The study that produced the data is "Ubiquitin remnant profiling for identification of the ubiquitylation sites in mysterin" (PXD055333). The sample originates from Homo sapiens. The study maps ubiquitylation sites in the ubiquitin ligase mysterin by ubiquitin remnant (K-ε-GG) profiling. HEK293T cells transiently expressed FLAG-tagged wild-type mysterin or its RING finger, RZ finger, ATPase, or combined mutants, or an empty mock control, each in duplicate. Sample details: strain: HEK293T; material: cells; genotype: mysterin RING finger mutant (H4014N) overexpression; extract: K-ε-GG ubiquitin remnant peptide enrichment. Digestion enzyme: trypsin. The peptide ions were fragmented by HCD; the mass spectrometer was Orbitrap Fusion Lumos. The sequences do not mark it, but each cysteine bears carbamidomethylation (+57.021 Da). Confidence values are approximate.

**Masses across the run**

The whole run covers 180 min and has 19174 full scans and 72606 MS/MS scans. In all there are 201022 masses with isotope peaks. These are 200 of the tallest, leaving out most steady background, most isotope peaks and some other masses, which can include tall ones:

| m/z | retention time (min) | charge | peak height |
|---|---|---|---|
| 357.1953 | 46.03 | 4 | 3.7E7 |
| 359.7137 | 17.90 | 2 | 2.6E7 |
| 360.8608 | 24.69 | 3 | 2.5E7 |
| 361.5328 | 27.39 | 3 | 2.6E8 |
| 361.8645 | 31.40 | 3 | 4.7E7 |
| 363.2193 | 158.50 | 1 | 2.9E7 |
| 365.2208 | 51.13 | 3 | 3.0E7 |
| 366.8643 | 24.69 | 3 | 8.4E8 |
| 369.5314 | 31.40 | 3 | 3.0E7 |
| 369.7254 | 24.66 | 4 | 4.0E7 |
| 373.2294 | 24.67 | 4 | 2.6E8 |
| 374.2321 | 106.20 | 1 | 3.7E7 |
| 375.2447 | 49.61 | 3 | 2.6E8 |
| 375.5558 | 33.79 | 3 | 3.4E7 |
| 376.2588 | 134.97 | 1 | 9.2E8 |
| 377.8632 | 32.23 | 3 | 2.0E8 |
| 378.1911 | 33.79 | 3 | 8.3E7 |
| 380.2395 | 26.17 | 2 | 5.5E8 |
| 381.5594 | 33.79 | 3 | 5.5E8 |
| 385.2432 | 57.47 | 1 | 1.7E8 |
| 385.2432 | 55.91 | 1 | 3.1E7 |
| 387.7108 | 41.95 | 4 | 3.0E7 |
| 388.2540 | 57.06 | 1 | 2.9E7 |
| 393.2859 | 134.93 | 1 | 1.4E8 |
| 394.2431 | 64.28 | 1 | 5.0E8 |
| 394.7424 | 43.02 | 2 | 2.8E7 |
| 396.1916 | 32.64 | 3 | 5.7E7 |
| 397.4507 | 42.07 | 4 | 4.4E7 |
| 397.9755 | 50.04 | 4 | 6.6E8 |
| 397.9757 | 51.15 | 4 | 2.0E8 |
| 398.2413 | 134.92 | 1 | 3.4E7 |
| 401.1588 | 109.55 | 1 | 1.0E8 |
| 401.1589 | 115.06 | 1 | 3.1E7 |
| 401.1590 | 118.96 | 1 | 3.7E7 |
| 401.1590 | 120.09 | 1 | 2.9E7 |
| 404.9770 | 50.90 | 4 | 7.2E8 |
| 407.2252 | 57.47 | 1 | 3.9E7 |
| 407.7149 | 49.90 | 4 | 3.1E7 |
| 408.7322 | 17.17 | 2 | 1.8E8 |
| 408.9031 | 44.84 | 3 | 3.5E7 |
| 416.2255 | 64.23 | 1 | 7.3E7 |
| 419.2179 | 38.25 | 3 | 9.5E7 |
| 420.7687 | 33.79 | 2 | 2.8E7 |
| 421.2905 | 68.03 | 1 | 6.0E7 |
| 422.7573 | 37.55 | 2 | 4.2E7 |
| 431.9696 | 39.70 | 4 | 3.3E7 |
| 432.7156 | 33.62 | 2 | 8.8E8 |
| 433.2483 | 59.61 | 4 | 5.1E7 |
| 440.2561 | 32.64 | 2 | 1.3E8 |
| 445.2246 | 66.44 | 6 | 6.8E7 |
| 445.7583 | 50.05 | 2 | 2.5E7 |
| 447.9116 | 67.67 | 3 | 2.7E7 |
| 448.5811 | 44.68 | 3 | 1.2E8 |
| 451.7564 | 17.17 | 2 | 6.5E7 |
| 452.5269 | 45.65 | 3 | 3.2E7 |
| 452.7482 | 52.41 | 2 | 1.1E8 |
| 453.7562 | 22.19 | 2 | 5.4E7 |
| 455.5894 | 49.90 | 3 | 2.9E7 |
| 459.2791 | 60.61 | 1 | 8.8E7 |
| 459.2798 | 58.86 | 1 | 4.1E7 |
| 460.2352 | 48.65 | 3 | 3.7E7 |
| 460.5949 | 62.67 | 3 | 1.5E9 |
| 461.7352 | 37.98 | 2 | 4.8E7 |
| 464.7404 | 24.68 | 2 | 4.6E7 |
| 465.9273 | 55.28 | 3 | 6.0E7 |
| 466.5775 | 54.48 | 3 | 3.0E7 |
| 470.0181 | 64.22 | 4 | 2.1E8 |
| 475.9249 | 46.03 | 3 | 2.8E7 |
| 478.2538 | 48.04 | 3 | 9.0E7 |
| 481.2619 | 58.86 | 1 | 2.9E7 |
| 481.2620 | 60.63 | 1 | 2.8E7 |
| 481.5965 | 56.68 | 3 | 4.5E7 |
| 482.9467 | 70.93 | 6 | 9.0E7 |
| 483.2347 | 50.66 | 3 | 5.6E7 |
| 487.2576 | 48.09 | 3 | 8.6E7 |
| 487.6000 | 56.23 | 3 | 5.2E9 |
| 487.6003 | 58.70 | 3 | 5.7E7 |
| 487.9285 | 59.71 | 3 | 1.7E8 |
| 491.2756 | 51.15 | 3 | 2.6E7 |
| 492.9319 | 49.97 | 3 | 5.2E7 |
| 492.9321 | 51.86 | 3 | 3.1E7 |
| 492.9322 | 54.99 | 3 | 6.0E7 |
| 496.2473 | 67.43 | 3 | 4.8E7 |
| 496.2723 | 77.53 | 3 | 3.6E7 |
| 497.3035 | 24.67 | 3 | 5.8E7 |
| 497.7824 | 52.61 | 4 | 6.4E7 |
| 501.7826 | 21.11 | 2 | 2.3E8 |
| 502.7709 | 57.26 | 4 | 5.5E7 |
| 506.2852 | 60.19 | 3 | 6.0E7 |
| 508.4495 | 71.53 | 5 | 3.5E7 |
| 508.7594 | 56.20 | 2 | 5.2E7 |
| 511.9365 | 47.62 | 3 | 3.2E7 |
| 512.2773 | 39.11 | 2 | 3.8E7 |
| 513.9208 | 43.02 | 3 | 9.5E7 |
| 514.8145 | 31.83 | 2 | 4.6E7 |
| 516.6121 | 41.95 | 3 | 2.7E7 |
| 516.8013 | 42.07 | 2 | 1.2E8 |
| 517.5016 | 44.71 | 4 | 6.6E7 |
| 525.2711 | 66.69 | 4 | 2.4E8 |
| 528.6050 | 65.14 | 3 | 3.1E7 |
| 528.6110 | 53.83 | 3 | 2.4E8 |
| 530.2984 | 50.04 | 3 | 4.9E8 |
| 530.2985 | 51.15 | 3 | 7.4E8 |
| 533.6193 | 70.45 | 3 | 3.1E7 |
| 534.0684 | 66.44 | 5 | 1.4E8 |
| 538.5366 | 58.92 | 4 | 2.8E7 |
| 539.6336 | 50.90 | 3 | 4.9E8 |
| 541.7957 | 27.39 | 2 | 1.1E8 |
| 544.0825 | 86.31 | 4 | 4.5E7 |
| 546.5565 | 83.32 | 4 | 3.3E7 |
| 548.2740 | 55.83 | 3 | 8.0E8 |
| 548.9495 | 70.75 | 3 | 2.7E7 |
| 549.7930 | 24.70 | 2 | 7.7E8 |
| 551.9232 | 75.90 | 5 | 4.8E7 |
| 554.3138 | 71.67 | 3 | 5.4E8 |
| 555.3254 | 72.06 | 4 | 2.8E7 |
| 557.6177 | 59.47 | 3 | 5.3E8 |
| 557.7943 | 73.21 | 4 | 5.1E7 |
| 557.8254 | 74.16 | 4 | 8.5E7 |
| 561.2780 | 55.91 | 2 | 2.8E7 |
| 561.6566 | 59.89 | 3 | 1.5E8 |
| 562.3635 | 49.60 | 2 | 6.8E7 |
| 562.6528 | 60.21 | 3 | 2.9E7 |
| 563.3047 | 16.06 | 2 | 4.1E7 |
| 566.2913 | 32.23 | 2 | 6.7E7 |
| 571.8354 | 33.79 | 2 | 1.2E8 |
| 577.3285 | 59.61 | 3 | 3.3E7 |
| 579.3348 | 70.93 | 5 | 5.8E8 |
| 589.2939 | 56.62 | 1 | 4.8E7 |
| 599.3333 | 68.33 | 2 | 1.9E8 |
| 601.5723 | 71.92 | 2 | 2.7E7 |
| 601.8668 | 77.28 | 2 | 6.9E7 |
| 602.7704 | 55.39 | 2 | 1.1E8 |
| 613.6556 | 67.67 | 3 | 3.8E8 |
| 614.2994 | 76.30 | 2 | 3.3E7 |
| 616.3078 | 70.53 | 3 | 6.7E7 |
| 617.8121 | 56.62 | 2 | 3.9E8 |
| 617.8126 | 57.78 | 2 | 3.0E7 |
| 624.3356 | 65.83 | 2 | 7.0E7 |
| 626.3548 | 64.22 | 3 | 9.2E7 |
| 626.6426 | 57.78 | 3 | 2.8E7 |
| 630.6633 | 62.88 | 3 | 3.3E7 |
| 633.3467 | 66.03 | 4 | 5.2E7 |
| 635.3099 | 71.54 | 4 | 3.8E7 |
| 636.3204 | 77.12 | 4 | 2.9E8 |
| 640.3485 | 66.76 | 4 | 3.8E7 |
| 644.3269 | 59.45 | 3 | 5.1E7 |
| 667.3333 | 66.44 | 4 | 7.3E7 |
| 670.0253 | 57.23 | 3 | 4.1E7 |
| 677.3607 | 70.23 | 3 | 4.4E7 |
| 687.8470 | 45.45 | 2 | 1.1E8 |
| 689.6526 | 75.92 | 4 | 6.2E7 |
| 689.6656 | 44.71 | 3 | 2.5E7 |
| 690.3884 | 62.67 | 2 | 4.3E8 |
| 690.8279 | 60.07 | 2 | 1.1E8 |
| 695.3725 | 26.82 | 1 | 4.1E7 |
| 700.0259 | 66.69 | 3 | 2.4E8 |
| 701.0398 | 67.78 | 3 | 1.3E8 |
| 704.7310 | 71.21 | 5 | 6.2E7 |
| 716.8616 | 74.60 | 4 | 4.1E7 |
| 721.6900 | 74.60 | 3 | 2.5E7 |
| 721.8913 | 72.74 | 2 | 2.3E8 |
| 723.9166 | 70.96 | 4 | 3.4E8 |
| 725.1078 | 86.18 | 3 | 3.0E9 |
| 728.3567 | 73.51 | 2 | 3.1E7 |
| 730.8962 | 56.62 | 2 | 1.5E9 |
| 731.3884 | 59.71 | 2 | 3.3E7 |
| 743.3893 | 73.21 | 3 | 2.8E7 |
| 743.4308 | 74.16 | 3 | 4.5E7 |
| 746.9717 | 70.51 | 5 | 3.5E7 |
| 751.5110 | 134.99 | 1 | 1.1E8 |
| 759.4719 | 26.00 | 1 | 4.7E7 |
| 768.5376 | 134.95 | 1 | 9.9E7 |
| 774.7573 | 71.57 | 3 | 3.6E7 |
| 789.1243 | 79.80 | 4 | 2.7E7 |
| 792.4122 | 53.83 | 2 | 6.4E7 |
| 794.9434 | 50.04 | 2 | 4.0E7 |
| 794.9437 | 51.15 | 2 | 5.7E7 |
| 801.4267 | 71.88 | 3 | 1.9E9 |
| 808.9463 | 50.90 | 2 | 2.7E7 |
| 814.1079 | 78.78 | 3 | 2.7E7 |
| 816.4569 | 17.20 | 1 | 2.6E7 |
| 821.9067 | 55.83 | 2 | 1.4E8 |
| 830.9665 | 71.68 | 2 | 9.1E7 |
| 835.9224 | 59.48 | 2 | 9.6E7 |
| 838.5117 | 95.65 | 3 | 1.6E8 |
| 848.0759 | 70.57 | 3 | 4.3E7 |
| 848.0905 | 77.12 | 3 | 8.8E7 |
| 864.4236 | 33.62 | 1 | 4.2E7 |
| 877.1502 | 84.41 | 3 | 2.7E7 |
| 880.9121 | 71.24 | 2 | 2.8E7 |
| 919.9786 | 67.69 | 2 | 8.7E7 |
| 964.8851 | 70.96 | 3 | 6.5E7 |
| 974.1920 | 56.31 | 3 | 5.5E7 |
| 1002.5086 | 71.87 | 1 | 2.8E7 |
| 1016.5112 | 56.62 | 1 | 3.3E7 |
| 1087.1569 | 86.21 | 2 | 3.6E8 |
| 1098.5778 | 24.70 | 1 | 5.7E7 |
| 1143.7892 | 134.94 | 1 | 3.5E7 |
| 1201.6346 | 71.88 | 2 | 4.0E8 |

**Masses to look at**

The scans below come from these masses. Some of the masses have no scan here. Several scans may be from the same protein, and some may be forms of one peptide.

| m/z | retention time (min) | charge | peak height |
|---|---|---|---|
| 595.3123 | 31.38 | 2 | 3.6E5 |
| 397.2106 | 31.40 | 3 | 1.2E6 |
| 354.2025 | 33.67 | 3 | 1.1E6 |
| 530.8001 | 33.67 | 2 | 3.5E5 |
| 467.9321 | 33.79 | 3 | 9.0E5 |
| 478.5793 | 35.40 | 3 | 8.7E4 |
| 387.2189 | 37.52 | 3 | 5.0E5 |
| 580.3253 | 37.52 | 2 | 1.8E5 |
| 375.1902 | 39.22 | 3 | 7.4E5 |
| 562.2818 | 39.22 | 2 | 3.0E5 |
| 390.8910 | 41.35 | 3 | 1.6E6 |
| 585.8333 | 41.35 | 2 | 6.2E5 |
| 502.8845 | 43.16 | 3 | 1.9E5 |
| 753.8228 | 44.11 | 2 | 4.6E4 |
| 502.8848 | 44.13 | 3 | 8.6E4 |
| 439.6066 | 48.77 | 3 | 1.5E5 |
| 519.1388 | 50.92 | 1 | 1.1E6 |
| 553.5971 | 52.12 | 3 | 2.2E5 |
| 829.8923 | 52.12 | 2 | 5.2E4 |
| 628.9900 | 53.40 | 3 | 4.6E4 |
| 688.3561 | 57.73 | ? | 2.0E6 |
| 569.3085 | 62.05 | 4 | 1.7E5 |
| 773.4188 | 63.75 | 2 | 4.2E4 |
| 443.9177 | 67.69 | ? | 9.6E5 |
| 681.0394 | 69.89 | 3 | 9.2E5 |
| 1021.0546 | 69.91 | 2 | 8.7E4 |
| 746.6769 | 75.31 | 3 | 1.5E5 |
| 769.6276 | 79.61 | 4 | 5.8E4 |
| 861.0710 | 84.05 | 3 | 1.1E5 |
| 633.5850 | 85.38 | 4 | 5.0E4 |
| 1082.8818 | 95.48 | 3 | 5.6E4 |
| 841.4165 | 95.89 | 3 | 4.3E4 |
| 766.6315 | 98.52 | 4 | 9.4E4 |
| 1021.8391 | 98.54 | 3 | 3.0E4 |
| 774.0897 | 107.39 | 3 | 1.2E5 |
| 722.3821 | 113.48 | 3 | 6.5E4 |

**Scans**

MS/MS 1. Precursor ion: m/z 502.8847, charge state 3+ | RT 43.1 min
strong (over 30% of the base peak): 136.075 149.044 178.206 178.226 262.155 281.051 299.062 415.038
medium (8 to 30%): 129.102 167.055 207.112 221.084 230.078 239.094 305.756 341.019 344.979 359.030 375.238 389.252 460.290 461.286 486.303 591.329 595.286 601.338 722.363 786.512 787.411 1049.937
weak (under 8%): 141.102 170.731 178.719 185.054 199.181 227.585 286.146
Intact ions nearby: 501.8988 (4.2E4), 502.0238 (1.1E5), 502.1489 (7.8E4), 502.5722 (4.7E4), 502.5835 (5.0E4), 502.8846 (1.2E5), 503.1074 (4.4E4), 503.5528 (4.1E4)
Peak labels:
m/z 129.102: y1-H2O
m/z 136.075: imm Y
m/z 230.078: b2
m/z 389.252: y2
m/z 460.290: y3
m/z 591.329: y4
m/z 722.363: y5
Candidate peptides:
  DNSTM(+15.99)GYMMAK(+114.04)K, probability 80%
  DNSTMGYM(+15.99)MAK(+114.04)K, probability 5%
Protein: Heat shock protein HSP 90-beta (HSP90AB1, P08238) (or a close relative)

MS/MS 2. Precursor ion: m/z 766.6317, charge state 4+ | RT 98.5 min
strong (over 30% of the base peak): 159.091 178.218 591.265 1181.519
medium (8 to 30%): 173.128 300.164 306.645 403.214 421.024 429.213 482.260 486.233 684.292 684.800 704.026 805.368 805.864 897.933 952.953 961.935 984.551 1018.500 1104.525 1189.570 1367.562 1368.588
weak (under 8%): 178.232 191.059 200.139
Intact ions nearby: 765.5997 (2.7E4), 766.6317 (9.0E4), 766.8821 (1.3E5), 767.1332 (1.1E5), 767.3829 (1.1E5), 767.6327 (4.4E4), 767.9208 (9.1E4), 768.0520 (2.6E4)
Peak labels:
m/z 159.091: imm W
m/z 300.164: internal K(+114.04)G
m/z 403.214: y3
m/z 486.233: b4
m/z 591.265: y10 2+
m/z 684.292: y12 2+
m/z 684.800: y12 2+ iso1
m/z 805.368: y13 2+
m/z 805.864: y13 2+ iso1
m/z 952.953: y16-H2O 2+
m/z 961.935: y16 2+
m/z 1018.500: y17 2+
m/z 1104.525: y19 2+
m/z 1181.519: y10
m/z 1189.570: y21 2+
m/z 1367.562: y12
Candidate peptides:
  ADIWSLGITAIELAK(+114.04)GEPPNSDMHPMR, probability 90%
Protein: Serine/threonine-protein kinase 26 (STK26, Q9P289)

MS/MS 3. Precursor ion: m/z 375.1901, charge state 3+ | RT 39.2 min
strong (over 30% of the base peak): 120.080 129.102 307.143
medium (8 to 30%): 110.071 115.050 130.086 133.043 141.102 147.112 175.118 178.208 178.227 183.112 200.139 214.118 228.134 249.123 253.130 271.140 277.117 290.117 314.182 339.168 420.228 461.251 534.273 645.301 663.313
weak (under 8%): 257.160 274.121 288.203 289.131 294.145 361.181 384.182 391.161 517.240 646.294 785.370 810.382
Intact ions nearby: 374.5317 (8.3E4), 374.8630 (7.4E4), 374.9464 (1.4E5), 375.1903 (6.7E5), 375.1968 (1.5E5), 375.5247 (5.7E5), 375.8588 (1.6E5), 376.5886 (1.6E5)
Peak labels:
m/z 120.080: imm F
m/z 129.102: y1-H2O
m/z 130.086: y1-NH3
m/z 133.043: imm C(cam)
m/z 147.112: y1
m/z 200.139: internal NL-CO
m/z 228.134: internal NL
m/z 249.123: internal FE-CO
m/z 274.121: internal LC
m/z 277.117: internal FE
m/z 289.131: y2-H2O
m/z 290.117: y2-NH3
m/z 307.143: y2
m/z 314.182: b2
m/z 391.161: internal FEN
m/z 420.228: y3
m/z 461.251: b3
m/z 517.240: y4-NH3
m/z 534.273: y4
m/z 645.301: y5-H2O
m/z 663.313: y5
m/z 810.382: y6
Candidate peptides:
  AK(+114.04)FENLCK, probability 99%
Protein: Heat shock protein HSP 90-beta (HSP90AB1, P08238) (or a close relative)

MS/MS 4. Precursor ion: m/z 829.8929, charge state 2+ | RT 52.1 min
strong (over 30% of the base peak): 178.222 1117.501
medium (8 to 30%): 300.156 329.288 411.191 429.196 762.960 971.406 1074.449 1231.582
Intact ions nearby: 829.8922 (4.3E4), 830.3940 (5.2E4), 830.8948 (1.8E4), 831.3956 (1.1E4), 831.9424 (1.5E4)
Peak labels:
m/z 300.156: b3
m/z 411.191: b4-H2O
m/z 429.196: b4
m/z 1117.501: y8
Candidate peptides:
  EGLELPEDEEEK(+114.04)K, probability 85%
Protein: Heat shock protein HSP 90-beta (HSP90AB1, P08238) (or a close relative)

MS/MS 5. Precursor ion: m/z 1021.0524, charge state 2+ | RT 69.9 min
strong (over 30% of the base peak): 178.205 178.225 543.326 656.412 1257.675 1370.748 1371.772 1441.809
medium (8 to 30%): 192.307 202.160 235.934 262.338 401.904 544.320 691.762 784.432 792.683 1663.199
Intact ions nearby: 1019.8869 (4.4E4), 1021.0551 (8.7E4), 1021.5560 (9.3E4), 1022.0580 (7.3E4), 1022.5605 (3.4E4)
Peak labels:
m/z 543.326: y5
m/z 656.412: y6
m/z 784.432: b7
m/z 1257.675: y12
m/z 1370.748: y13
m/z 1441.809: y14
Candidate peptides:
  TNAAK(+114.04)ALGTTNIDLPASLR, probability 90%
Protein: Arginine/serine-rich protein 1 (RSRP1, Q9BUV0)

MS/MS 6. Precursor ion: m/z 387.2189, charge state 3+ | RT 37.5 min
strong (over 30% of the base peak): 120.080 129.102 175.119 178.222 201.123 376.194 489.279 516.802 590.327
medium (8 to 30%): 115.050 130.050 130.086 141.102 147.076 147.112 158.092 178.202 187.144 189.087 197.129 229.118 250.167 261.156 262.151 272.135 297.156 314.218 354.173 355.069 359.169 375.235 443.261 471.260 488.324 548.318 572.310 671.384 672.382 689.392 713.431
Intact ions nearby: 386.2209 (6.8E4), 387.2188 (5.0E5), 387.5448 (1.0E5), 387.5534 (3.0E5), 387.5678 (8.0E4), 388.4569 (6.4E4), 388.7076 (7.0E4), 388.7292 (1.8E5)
Peak labels:
m/z 158.092: y1-NH3
m/z 175.119: y1
m/z 201.123: a2
m/z 229.118: b2
m/z 272.135: y2-NH3
m/z 359.169: y3-NH3
m/z 376.194: y3
m/z 443.261: a3
m/z 471.260: b3
m/z 489.279: y4
m/z 572.310: y5-H2O
m/z 590.327: y5
m/z 689.392: y6
Candidate peptides:
  VEK(+114.04)VTISNR, probability 99%
Protein: Heat shock protein HSP 90-beta (HSP90AB1, P08238) (or a close relative)

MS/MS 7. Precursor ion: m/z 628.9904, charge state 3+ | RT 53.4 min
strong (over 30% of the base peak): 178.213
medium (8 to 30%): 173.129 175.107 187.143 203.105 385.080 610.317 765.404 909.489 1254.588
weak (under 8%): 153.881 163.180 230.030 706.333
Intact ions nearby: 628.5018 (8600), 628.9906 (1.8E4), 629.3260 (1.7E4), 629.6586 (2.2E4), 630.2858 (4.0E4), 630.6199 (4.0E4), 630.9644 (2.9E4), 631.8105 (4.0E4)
Peak labels:
m/z 175.107: a2
m/z 203.105: b2
m/z 610.317: y6
m/z 909.489: y8
m/z 1254.588: y11
Candidate peptides:
  TTTITIESEGK(+114.04)GSTFAK, probability 90%
Protein: Chromodomain-helicase-DNA-binding protein 8 (CHD8, Q9HCK8)

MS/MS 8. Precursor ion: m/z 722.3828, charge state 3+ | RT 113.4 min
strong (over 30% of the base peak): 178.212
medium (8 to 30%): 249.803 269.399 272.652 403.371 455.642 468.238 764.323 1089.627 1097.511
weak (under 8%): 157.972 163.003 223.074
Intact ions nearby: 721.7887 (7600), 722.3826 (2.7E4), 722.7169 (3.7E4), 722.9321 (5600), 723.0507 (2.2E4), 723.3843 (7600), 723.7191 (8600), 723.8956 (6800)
Peak labels:
m/z 764.323: b7
m/z 1089.627: y8
Candidate peptides:
  AGPFDEFQIATMLK(+114.04)EILK, probability 55%
  AGPFDEFQIATMLKEILK(+114.04), probability 5%
Protein: Serine/threonine-protein kinase 26 (STK26, Q9P289), if the peptide is right

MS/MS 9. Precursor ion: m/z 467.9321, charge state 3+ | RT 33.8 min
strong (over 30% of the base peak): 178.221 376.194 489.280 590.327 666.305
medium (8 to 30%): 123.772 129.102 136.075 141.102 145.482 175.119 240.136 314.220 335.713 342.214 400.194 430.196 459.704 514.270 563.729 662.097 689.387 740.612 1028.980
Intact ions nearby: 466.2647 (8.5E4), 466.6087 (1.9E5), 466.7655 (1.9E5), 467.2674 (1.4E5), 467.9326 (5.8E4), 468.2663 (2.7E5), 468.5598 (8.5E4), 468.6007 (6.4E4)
Relative to scan 6, the neutral mass is about 242.14 Da heavier. The peaks in common include that scan's y1, y3, y4 and y5.
Peak labels:
m/z 175.119: y1
m/z 314.220: a2
m/z 342.214: b2
m/z 376.194: y3
m/z 489.280: y4
m/z 590.327: y5
Candidate peptides:
  K(+114.04)VEK(+114.04)VTISNR, probability 85%
Protein: Heat shock protein HSP 90-beta (HSP90AB1, P08238) (or a close relative)

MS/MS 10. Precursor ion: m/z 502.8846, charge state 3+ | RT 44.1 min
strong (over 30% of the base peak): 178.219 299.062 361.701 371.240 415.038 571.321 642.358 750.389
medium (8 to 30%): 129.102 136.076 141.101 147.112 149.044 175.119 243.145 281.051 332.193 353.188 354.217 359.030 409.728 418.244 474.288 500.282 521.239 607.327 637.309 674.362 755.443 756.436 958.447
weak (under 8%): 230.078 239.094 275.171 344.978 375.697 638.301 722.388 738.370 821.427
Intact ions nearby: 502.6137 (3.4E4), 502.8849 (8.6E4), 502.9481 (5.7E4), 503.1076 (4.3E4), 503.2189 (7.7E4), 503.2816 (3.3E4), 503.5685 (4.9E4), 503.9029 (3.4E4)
Peak labels:
m/z 129.102: y1-H2O
m/z 136.076: imm Y
m/z 147.112: y1
m/z 230.078: b2
m/z 371.240: y2-H2O
m/z 607.327: y4
m/z 738.370: y5
m/z 958.447: y7
Candidate peptides:
  DNSTMGYMM(+15.99)AK(+114.04)K, probability 85%
Protein: Heat shock protein HSP 90-beta (HSP90AB1, P08238) (or a close relative)

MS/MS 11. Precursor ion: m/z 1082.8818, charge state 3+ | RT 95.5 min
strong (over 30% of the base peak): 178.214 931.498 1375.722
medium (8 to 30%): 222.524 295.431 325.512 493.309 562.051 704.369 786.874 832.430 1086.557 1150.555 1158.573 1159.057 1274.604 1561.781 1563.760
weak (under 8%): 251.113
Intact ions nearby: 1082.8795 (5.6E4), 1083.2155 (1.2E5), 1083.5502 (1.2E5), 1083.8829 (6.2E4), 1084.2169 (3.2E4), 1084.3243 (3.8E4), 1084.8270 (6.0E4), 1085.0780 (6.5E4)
Peak labels:
m/z 251.113: b2
m/z 704.369: b7
m/z 786.874: b15 2+
m/z 832.430: b8
m/z 931.498: b9
m/z 1158.573: y19 2+
m/z 1375.722: y10
m/z 1561.781: y12
Candidate peptides:
  (+42.01)-AHSPVAVQVPGMQNNIADPEELFTK(+114.04)LER, probability 90%
Protein: Serine/threonine-protein kinase 26 (STK26, Q9P289)

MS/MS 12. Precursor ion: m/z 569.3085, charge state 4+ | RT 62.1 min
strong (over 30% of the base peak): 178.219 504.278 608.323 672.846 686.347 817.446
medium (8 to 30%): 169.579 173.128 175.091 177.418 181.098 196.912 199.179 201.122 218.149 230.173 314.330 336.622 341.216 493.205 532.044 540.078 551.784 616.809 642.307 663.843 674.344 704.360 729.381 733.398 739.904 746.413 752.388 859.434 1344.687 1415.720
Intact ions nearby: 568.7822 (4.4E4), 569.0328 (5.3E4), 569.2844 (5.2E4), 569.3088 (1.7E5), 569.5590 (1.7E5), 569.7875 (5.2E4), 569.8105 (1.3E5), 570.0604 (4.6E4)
Peak labels:
m/z 173.128: a2
m/z 201.122: b2
m/z 218.149: y2
m/z 504.278: y5
m/z 551.784: b9 2+
m/z 608.323: b10 2+
m/z 663.843: b11-H2O 2+
m/z 672.846: b11 2+
m/z 729.381: b6
m/z 746.413: y6
m/z 817.446: y7
m/z 1344.687: b11
Candidate peptides:
  LSEKDRMELLEIAK(+114.04)TNAAK, probability 99%
Protein: Arginine/serine-rich protein 1 (RSRP1, Q9BUV0)

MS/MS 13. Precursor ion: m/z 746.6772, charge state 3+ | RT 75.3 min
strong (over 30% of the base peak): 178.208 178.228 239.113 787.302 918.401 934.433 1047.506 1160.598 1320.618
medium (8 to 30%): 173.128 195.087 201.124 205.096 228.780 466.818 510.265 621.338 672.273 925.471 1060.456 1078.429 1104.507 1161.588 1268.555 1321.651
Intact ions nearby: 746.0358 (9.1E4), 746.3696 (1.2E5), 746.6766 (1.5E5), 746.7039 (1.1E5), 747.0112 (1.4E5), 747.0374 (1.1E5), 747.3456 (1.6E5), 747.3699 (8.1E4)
Peak labels:
m/z 205.096: b2
m/z 672.273: internal PDCGK(+114.04)
m/z 787.302: internal PDCGK(+114.04)D
m/z 918.401: y7
m/z 934.433: b8
m/z 1047.506: b9
m/z 1078.429: y8
m/z 1160.598: b10
m/z 1320.618: b11
Candidate peptides:
  GFLTERDDILCPDCGK(+114.04)DI, probability 90%
Protein: Four and a half LIM domains protein 2 (FHL2, Q14192)

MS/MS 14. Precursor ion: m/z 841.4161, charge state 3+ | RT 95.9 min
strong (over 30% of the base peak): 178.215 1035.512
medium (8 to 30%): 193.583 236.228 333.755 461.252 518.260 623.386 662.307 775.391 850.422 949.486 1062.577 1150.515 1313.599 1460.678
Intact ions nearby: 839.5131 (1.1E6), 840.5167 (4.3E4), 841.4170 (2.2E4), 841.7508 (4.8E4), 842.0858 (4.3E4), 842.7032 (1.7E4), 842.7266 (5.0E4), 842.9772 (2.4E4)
Peak labels:
m/z 461.252: internal K(+114.04)AF
m/z 518.260: y9 2+
m/z 662.307: y6
m/z 775.391: y7
m/z 850.422: b7
m/z 949.486: b8
m/z 1035.512: y9
m/z 1062.577: b9
m/z 1150.515: y10
m/z 1313.599: y11
m/z 1460.678: y12
Candidate peptides:
  AK(+114.04)AFGFNVLFYDPYLSDGVER, probability 90%
Protein: C-terminal-binding protein 1 (CTBP1, Q13363)

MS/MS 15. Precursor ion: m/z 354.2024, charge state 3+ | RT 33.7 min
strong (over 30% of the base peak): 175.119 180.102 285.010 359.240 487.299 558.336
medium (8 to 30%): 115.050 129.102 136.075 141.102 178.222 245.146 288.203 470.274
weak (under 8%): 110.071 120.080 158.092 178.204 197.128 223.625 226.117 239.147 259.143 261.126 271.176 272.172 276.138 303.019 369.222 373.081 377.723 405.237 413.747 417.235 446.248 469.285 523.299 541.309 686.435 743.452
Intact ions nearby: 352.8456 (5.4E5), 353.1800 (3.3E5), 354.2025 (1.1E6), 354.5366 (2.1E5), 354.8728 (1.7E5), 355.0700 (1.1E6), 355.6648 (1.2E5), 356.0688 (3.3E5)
Peak labels:
m/z 158.092: y1-NH3
m/z 175.119: y1
m/z 197.128: b2-CH4SO
m/z 261.126: b2
m/z 271.176: y2-NH3
m/z 288.203: y2
m/z 359.240: y3
m/z 469.285: y4-H2O
m/z 470.274: y4-NH3
m/z 487.299: y4
m/z 541.309: y5-NH3
m/z 558.336: y5
Candidate peptides:
  IM(+15.99)K(+114.04)AQALR, probability 99%
Protein: Heat shock protein HSP 90-beta (HSP90AB1, P08238) (or a close relative)

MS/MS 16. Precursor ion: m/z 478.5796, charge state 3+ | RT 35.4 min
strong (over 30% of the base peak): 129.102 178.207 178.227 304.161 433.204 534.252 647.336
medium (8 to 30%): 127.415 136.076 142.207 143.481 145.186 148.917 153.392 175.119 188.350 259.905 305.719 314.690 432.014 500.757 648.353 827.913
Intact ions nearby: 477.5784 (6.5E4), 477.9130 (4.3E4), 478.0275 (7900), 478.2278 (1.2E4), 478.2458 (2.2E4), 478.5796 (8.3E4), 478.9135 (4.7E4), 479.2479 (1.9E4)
Peak labels:
m/z 175.119: y1
m/z 304.161: y2
m/z 433.204: y3
m/z 534.252: y4
m/z 647.336: y5
Candidate peptides:
  DKEATK(+114.04)LTEER, probability 70%
  DK(+114.04)EATKLTEER, probability 30%
Protein: Tyrosine-protein kinase Fyn (FYN, P06241)

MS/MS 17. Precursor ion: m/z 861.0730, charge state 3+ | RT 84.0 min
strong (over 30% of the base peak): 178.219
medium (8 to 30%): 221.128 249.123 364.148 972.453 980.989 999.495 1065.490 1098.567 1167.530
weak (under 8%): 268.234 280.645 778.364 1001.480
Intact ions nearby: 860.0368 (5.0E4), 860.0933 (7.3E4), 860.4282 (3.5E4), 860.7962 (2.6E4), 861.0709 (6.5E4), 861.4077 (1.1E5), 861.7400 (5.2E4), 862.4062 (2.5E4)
Peak labels:
m/z 221.128: a2
m/z 249.123: b2
m/z 364.148: b3
m/z 980.989: y17 2+
m/z 999.495: y10
m/z 1065.490: y19-NH3 2+
m/z 1098.567: y11
Candidate peptides:
  TFDAGEFTGWEK(+114.04)VGSGGFGQVYK, probability 60%
Protein: Receptor-interacting serine/threonine-protein kinase 4 (RIPK4, P57078), if the peptide is right

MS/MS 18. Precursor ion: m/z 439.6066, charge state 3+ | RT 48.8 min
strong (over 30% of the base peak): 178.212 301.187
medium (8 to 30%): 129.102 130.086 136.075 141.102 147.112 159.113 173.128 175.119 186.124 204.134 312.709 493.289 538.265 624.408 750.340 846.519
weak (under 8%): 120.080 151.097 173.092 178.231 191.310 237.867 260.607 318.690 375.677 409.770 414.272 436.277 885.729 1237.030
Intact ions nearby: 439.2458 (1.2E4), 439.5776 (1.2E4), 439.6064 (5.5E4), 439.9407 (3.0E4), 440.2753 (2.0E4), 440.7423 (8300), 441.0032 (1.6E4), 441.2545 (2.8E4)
Peak labels:
m/z 129.102: y1-H2O
m/z 130.086: y1-NH3
m/z 147.112: y1
m/z 151.097: y3 2+
m/z 186.124: y2-H2O
m/z 204.134: y2
m/z 301.187: y3
m/z 312.709: y6 2+
m/z 414.272: y4
m/z 493.289: b3
m/z 624.408: y6
Candidate peptides:
  K(+114.04)IHVTPLIPGK, probability 99%
Protein: Cleavage stimulation factor subunit 2 tau variant (CSTF2T, Q9H0L4)

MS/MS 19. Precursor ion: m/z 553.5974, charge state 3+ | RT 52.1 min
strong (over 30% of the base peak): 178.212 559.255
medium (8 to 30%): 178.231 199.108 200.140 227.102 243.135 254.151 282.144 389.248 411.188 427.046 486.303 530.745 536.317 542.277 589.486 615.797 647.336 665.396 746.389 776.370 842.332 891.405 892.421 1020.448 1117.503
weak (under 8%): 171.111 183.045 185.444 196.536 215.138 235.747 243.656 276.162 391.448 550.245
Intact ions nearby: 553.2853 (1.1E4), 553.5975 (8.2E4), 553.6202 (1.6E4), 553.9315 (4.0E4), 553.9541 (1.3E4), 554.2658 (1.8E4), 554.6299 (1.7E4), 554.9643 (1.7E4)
Peak labels:
m/z 171.111: internal GL
m/z 199.108: internal PE-CO
m/z 215.138: internal LE-CO
m/z 227.102: internal PE
m/z 243.135: internal LE
m/z 282.144: b3-H2O
m/z 389.248: y2
m/z 411.188: b4-H2O
m/z 542.277: b5
m/z 550.245: y8-H2O 2+
m/z 559.255: y8 2+
m/z 615.797: y9 2+
m/z 647.336: y4
m/z 776.370: y5
m/z 891.405: y6
m/z 1020.448: y7
m/z 1117.503: y8
Candidate peptides:
  EGLELPEDEEEK(+114.04)K, probability 95%
  EGLELPEDEEEKK(+114.04), probability 5%
Protein: Heat shock protein HSP 90-beta (HSP90AB1, P08238) (or a close relative)

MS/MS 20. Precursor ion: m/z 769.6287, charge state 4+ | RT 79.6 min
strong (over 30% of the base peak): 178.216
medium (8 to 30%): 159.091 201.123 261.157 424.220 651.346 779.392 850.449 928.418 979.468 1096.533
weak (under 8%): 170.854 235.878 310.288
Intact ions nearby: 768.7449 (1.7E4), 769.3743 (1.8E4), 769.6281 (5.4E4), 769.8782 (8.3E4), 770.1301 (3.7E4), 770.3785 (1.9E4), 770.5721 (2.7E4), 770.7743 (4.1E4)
Peak labels:
m/z 159.091: imm W
m/z 201.123: a2
m/z 261.157: y3
m/z 424.220: y4
m/z 651.346: y6
m/z 779.392: y7
m/z 850.449: y8
m/z 979.468: y9
Candidate peptides:
  EVTEFGNKYWLMLNEK(+114.04)EAQQVYGGK, probability 55%
  EVTEFGNK(+114.04)YWLMLNEKEAQQVYGGK, probability 35%
Protein: Prostaglandin E synthase 2 (PTGES2, Q9H7Z7)

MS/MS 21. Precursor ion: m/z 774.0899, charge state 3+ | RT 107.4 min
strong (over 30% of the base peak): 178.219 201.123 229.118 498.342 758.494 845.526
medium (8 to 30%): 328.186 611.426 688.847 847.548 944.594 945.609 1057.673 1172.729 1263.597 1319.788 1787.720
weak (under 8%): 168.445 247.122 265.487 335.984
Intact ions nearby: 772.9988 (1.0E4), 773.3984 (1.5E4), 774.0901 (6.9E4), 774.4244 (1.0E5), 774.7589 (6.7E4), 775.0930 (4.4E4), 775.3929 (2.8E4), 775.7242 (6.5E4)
Peak labels:
m/z 201.123: a2
m/z 229.118: b2
m/z 328.186: b3
m/z 498.342: y4
m/z 611.426: y5
m/z 688.847: b11 2+
m/z 758.494: y6
m/z 845.526: y7
m/z 944.594: y8
m/z 1057.673: y9
m/z 1263.597: b10
m/z 1319.788: y11
Candidate peptides:
  DIVTESNK(+114.04)FDLVSFIPLLR, probability 99%
Protein: Protein VAC14 homolog (VAC14, Q08AM6)

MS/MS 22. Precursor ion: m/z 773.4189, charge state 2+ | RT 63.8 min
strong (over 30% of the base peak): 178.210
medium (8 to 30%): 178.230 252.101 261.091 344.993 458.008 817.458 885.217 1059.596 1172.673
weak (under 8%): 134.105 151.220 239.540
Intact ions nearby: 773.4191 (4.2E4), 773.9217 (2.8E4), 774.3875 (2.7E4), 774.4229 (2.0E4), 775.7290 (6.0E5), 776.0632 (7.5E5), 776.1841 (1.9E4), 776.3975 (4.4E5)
Peak labels:
m/z 261.091: b2
m/z 817.458: y7
m/z 1059.596: y9
m/z 1172.673: y10
Candidate peptides:
  MELLEIAK(+114.04)TNAAK, probability 80%
  MELLEIAKTNAAK(+114.04), probability 5%
Protein: Arginine/serine-rich protein 1 (RSRP1, Q9BUV0)

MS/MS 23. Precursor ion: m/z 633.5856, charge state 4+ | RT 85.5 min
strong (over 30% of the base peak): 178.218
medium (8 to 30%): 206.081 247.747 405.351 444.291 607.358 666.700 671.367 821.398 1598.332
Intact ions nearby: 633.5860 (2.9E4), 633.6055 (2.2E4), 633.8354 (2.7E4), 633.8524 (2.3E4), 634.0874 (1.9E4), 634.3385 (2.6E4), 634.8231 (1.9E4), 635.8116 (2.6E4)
Peak labels:
m/z 444.291: y4
m/z 607.358: y5
m/z 821.398: b14 2+
Candidate peptides:
  DRPFMGGQK(+114.04)PNLADLAVYGVLR, probability 60%
Protein: Prostaglandin E synthase 2 (PTGES2, Q9H7Z7), if the peptide is right

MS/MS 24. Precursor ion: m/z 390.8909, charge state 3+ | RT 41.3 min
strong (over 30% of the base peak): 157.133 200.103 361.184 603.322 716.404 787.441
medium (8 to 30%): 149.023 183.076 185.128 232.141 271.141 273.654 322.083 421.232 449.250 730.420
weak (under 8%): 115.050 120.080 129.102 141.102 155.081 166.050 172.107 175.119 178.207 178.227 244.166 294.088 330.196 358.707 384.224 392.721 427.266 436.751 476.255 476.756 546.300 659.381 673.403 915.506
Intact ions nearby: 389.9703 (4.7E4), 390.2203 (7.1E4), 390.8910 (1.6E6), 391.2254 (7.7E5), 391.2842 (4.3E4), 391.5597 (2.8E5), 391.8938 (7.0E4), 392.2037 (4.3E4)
Peak labels:
m/z 157.133: a2
m/z 172.107: internal AQ-CO
m/z 175.119: y1
m/z 185.128: b2
m/z 200.103: internal AQ
m/z 232.141: y2
m/z 271.141: internal AQA
m/z 358.707: y5 2+
m/z 361.184: y3
m/z 384.224: b4
m/z 427.266: internal ALK(+114.04)
m/z 449.250: y7-H2O 2+
m/z 603.322: y4
m/z 716.404: y5
m/z 787.441: y6
m/z 915.506: y7
Candidate peptides:
  ALAQALK(+114.04)EGR, probability 99%
Protein: C-terminal-binding protein 1 (CTBP1, Q13363) (or a close relative)

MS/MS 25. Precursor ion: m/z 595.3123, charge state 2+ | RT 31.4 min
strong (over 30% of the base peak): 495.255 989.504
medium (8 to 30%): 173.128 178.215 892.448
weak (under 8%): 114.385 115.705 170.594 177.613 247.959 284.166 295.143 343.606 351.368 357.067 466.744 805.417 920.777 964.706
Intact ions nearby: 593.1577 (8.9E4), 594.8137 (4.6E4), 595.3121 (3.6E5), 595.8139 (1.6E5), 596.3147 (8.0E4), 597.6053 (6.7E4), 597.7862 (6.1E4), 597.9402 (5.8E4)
Peak labels:
m/z 173.128: a2
m/z 495.255: y8 2+
m/z 805.417: y6
m/z 892.448: y7
m/z 989.504: y8
Candidate peptides:
  TVPSAK(+114.04)ETSR, probability 90%
Protein: Arginine/serine-rich protein 1 (RSRP1, Q9BUV0)

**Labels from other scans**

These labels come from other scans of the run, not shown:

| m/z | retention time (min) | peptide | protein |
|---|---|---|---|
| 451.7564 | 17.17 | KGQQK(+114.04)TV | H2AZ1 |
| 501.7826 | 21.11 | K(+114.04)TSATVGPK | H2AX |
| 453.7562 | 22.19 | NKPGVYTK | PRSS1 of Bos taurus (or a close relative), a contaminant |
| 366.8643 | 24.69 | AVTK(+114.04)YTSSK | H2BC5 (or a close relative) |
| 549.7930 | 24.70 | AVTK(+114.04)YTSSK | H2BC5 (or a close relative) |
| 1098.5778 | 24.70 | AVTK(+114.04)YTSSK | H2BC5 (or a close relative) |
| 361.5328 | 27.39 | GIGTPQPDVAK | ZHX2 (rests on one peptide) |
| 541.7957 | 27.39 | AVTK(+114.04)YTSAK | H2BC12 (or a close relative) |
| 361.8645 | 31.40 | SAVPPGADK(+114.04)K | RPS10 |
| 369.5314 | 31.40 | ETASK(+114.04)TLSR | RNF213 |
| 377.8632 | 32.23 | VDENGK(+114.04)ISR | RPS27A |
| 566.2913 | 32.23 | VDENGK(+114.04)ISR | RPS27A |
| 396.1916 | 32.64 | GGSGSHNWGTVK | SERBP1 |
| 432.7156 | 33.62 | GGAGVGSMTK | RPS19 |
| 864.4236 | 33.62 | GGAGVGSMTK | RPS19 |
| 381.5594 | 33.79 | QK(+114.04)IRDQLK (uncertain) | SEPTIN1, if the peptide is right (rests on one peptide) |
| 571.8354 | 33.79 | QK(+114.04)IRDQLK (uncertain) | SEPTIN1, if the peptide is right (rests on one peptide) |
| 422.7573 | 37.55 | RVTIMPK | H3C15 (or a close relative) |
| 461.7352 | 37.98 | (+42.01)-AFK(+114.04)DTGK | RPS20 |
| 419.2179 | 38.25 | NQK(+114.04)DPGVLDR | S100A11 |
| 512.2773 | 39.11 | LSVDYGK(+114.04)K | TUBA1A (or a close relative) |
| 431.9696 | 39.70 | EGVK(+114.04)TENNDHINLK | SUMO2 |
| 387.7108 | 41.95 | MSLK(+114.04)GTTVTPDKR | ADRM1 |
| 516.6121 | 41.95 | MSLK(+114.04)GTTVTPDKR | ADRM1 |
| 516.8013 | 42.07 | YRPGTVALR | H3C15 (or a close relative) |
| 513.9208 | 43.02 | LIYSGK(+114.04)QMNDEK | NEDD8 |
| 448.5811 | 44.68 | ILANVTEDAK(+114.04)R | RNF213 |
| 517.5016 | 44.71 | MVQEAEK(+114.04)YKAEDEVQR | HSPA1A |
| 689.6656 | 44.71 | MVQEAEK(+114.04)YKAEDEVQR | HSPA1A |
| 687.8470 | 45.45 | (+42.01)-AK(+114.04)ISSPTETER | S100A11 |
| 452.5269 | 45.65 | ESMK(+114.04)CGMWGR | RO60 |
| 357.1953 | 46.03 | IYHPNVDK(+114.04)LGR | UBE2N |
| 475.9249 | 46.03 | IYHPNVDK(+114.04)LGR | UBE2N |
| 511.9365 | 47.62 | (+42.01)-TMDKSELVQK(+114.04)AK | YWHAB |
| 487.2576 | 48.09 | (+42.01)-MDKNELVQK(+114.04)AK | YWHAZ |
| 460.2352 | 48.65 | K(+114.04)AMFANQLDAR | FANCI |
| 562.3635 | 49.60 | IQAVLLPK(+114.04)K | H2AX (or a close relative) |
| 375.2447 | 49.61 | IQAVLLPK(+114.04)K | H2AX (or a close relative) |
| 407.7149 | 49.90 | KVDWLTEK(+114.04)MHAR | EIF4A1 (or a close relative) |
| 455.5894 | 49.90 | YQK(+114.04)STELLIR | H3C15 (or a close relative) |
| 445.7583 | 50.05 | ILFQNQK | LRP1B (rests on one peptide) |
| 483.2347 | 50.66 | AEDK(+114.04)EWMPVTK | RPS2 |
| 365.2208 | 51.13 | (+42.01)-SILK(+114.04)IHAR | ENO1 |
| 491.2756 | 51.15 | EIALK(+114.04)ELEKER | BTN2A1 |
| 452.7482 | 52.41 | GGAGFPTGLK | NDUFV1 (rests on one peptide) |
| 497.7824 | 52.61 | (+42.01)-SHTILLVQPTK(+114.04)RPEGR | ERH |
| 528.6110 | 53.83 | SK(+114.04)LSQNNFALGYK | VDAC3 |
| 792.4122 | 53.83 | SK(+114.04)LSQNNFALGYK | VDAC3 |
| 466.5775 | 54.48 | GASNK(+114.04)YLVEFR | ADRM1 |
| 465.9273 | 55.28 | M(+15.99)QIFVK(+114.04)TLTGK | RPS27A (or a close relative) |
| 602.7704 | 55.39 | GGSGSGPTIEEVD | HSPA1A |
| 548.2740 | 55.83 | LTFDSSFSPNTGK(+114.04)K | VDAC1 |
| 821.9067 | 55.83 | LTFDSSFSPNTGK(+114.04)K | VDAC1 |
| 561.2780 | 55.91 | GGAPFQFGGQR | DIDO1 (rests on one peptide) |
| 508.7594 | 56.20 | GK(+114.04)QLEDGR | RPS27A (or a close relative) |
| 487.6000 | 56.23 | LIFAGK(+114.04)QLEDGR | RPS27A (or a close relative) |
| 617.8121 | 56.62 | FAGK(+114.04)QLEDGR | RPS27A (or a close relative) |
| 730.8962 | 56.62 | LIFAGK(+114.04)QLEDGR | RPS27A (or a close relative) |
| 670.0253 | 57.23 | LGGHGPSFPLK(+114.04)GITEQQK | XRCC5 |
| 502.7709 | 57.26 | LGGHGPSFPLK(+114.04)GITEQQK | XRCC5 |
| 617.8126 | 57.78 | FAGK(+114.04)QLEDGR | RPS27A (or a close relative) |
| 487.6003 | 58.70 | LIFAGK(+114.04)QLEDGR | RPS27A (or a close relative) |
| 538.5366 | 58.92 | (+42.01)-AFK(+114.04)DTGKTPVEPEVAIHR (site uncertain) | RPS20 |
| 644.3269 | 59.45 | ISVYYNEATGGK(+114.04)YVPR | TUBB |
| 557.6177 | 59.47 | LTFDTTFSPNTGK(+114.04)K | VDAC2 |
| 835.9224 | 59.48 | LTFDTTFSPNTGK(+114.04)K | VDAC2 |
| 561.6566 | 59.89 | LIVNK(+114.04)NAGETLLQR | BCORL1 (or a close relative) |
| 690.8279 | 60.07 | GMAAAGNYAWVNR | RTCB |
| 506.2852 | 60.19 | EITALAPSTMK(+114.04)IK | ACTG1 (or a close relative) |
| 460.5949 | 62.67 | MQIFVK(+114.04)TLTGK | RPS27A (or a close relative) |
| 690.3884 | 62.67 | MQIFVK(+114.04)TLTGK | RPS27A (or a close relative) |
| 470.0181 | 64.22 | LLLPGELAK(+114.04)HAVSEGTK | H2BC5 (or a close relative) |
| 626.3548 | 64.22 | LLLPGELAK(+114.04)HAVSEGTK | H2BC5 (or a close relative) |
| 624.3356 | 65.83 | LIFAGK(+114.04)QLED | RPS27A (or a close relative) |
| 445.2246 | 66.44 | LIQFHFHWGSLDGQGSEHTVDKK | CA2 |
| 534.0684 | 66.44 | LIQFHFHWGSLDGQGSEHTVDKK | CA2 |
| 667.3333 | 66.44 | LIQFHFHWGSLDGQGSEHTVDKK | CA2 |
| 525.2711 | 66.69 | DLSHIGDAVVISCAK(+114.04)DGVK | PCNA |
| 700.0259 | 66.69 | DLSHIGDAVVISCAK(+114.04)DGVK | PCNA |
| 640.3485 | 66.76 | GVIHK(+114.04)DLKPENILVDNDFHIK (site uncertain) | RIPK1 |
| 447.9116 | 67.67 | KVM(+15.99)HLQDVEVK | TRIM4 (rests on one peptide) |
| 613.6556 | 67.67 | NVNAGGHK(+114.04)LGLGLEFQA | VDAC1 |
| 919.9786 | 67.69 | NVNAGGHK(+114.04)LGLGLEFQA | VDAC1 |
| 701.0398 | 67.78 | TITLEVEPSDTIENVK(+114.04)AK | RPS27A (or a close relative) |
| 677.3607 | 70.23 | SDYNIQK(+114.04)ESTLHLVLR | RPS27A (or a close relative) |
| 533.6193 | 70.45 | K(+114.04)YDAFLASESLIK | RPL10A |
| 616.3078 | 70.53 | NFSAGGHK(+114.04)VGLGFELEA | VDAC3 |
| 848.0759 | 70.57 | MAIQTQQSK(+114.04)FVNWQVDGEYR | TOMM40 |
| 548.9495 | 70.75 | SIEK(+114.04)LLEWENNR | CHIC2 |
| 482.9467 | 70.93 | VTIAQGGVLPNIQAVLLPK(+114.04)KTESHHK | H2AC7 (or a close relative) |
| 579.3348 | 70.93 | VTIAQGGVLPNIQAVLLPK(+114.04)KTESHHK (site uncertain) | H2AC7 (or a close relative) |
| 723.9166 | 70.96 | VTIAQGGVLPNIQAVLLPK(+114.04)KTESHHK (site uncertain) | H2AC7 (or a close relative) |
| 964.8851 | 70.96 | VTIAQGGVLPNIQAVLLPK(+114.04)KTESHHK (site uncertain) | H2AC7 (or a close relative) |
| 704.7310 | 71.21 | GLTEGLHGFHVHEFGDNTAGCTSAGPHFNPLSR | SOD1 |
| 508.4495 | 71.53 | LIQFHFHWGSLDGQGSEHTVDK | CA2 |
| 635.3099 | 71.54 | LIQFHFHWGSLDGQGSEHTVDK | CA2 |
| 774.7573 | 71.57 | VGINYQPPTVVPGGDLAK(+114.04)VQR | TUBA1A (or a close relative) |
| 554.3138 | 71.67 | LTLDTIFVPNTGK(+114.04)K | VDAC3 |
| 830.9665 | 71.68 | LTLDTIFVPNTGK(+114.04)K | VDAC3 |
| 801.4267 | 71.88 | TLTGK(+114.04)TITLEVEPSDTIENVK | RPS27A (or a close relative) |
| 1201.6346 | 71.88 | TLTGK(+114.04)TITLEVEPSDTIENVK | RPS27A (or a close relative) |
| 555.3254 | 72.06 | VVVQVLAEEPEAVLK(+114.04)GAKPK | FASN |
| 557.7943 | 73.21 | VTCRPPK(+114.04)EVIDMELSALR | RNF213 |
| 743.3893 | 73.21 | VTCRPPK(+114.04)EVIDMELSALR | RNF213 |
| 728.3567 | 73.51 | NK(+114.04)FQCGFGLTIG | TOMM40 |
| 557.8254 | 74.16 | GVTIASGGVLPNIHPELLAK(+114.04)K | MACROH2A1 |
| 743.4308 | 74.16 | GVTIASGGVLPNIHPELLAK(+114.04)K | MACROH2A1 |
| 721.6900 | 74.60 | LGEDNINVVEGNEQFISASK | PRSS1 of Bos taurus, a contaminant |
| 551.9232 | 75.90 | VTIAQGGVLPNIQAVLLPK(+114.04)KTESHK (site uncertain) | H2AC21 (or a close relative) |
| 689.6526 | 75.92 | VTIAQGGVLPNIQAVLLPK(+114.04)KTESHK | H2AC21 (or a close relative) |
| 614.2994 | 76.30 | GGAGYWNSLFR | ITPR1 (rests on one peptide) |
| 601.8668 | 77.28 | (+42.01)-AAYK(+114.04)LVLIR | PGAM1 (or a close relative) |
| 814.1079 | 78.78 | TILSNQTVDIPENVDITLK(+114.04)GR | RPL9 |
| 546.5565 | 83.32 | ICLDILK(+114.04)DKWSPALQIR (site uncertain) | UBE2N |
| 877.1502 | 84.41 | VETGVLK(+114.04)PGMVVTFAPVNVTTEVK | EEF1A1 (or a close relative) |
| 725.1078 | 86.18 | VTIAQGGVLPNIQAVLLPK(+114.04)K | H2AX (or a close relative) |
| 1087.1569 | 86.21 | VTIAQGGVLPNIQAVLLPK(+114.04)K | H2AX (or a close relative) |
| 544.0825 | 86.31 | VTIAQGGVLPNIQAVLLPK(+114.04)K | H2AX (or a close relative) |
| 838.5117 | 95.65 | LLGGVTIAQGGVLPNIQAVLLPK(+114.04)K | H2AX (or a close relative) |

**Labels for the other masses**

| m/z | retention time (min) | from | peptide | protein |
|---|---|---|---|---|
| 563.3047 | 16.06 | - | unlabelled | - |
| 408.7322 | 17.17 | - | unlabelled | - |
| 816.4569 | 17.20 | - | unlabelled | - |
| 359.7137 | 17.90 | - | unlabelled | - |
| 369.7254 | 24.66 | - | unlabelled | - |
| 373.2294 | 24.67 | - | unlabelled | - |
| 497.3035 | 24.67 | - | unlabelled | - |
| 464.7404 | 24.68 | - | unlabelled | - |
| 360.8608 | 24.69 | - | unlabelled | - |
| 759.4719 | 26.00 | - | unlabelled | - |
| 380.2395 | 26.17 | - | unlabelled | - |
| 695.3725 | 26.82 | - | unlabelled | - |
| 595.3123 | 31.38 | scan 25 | TVPSAK(+114.04)ETSR | RSRP1 |
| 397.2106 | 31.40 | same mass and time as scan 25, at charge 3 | TVPSAK(+114.04)ETSR | RSRP1 |
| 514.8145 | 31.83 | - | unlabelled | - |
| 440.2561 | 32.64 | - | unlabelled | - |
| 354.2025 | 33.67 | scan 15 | IM(+15.99)K(+114.04)AQALR | HSP90AB1 (or a close relative) |
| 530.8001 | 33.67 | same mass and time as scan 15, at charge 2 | IM(+15.99)K(+114.04)AQALR | HSP90AB1 (or a close relative) |
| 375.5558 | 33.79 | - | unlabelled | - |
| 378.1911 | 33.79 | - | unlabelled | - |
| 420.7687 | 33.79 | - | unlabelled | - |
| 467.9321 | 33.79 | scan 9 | K(+114.04)VEK(+114.04)VTISNR | HSP90AB1 (or a close relative) |
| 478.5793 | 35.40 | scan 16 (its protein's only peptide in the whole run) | DKEATK(+114.04)LTEER (site uncertain) | FYN (rests on one peptide) |
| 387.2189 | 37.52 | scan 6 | VEK(+114.04)VTISNR | HSP90AB1 (or a close relative) |
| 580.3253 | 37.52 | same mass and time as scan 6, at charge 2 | VEK(+114.04)VTISNR | HSP90AB1 (or a close relative) |
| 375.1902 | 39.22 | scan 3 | AK(+114.04)FENLCK | HSP90AB1 (or a close relative) |
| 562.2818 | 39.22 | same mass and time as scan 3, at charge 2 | AK(+114.04)FENLCK | HSP90AB1 (or a close relative) |
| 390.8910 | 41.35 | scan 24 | ALAQALK(+114.04)EGR | CTBP1 (or a close relative) |
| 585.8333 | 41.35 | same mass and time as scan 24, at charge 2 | ALAQALK(+114.04)EGR | CTBP1 (or a close relative) |
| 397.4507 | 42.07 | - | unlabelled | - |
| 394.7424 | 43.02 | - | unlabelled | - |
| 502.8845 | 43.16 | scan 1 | DNSTM(+15.99)GYMMAK(+114.04)K (site uncertain) | HSP90AB1 (or a close relative) |
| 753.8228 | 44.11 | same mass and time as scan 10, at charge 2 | DNSTMGYMM(+15.99)AK(+114.04)K | HSP90AB1 (or a close relative) |
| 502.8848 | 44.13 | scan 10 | DNSTMGYMM(+15.99)AK(+114.04)K | HSP90AB1 (or a close relative) |
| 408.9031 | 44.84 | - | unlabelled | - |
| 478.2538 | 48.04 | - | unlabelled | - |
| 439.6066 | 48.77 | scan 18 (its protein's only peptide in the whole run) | K(+114.04)IHVTPLIPGK | CSTF2T (rests on one peptide) |
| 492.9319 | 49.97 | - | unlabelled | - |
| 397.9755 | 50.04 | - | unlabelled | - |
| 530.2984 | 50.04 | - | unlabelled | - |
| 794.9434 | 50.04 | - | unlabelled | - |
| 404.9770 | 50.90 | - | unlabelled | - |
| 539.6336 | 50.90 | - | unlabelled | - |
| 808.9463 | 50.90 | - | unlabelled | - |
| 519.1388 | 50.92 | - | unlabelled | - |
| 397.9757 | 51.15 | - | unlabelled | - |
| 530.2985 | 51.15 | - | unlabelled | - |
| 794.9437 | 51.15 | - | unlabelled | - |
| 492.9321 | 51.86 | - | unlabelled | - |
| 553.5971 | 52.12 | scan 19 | EGLELPEDEEEK(+114.04)K (site uncertain) | HSP90AB1 (or a close relative) |
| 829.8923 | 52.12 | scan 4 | EGLELPEDEEEK(+114.04)K | HSP90AB1 (or a close relative) |
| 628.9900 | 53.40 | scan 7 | TTTITIESEGK(+114.04)GSTFAK | CHD8 |
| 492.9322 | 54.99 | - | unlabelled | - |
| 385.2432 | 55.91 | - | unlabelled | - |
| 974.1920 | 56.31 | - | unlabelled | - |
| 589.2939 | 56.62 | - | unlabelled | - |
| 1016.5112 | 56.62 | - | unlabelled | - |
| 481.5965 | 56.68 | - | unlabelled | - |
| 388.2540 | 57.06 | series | likely a PEG-type polymer or detergent, one of a series 44.026 Da apart in neutral mass | - |
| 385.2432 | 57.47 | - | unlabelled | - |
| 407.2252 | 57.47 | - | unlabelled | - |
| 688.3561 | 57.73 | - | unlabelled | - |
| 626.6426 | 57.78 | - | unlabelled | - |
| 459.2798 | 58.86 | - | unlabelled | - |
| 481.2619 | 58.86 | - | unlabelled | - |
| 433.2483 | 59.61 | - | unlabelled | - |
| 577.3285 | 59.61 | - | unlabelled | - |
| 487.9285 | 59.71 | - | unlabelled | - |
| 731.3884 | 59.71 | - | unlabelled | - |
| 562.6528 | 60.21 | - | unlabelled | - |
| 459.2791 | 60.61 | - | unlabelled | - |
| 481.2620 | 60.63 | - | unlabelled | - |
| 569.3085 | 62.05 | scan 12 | LSEKDRMELLEIAK(+114.04)TNAAK | RSRP1 |
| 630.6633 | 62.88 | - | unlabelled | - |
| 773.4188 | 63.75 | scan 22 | MELLEIAK(+114.04)TNAAK (site uncertain) | RSRP1 |
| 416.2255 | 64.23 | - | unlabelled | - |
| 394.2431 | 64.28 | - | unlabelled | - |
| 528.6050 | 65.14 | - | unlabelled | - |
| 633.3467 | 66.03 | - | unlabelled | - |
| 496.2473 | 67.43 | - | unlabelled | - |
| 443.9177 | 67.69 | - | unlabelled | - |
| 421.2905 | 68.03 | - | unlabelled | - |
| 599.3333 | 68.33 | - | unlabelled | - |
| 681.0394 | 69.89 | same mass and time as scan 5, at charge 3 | TNAAK(+114.04)ALGTTNIDLPASLR | RSRP1 |
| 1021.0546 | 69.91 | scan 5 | TNAAK(+114.04)ALGTTNIDLPASLR | RSRP1 |
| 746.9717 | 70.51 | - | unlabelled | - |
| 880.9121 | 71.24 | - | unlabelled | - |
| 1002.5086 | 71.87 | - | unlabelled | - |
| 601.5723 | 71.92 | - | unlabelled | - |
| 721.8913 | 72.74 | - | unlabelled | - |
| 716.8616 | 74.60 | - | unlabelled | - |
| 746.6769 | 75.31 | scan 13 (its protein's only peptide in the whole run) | GFLTERDDILCPDCGK(+114.04)DI | FHL2 (rests on one peptide) |
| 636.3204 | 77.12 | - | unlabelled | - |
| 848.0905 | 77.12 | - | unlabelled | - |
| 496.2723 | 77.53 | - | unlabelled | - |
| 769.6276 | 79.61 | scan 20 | EVTEFGNKYWLMLNEK(+114.04)EAQQVYGGK (site uncertain) | PTGES2 |
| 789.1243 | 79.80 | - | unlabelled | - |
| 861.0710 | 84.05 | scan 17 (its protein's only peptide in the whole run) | TFDAGEFTGWEK(+114.04)VGSGGFGQVYK (uncertain) | RIPK4, if the peptide is right (rests on one peptide) |
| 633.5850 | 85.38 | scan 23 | DRPFMGGQK(+114.04)PNLADLAVYGVLR (uncertain) | PTGES2, if the peptide is right |
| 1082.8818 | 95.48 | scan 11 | (+42.01)-AHSPVAVQVPGMQNNIADPEELFTK(+114.04)LER | STK26 |
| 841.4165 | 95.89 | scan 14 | AK(+114.04)AFGFNVLFYDPYLSDGVER | CTBP1 |
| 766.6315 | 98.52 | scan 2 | ADIWSLGITAIELAK(+114.04)GEPPNSDMHPMR | STK26 |
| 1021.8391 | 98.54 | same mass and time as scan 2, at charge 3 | ADIWSLGITAIELAK(+114.04)GEPPNSDMHPMR | STK26 |
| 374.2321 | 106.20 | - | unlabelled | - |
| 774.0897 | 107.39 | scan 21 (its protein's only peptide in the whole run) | DIVTESNK(+114.04)FDLVSFIPLLR | VAC14 (rests on one peptide) |
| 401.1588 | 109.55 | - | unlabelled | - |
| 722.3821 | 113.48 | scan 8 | AGPFDEFQIATMLK(+114.04)EILK (uncertain) | STK26, if the peptide is right |
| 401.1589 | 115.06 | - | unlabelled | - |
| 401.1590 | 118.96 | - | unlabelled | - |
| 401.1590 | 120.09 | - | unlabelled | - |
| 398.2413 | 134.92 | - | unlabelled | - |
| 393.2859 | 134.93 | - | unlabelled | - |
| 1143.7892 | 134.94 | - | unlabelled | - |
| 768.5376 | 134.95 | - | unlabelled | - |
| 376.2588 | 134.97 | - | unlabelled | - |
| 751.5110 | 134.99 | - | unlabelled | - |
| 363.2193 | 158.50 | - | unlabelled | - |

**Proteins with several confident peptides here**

- Scans 1, 3, 4, 6, 9, 10, 15 and 19: 6 peptides of Heat shock protein HSP 90-beta (HSP90AB1, P08238). These scans cover residues 539-551, 558-565, 574-583 and 605-624 of its 724 residues. Each could also come from a close relative.
- Scans 2 and 11: 2 peptides of Serine/threonine-protein kinase 26 (STK26, Q9P289). These scans cover residues 2-29 and 200-226 of its 416 residues. Scan 8 may belong here too.
- Scans 5, 12, 22 and 25: 4 peptides of Arginine/serine-rich protein 1 (RSRP1, Q9BUV0). These scans cover residues 170-212 of its 290 residues.
- Scans 14 and 24: 2 peptides of C-terminal-binding protein 1 (CTBP1, Q13363). These scans cover residues 193-213 and 274-283 of its 440 residues. 1 of the peptides could also come from a close relative.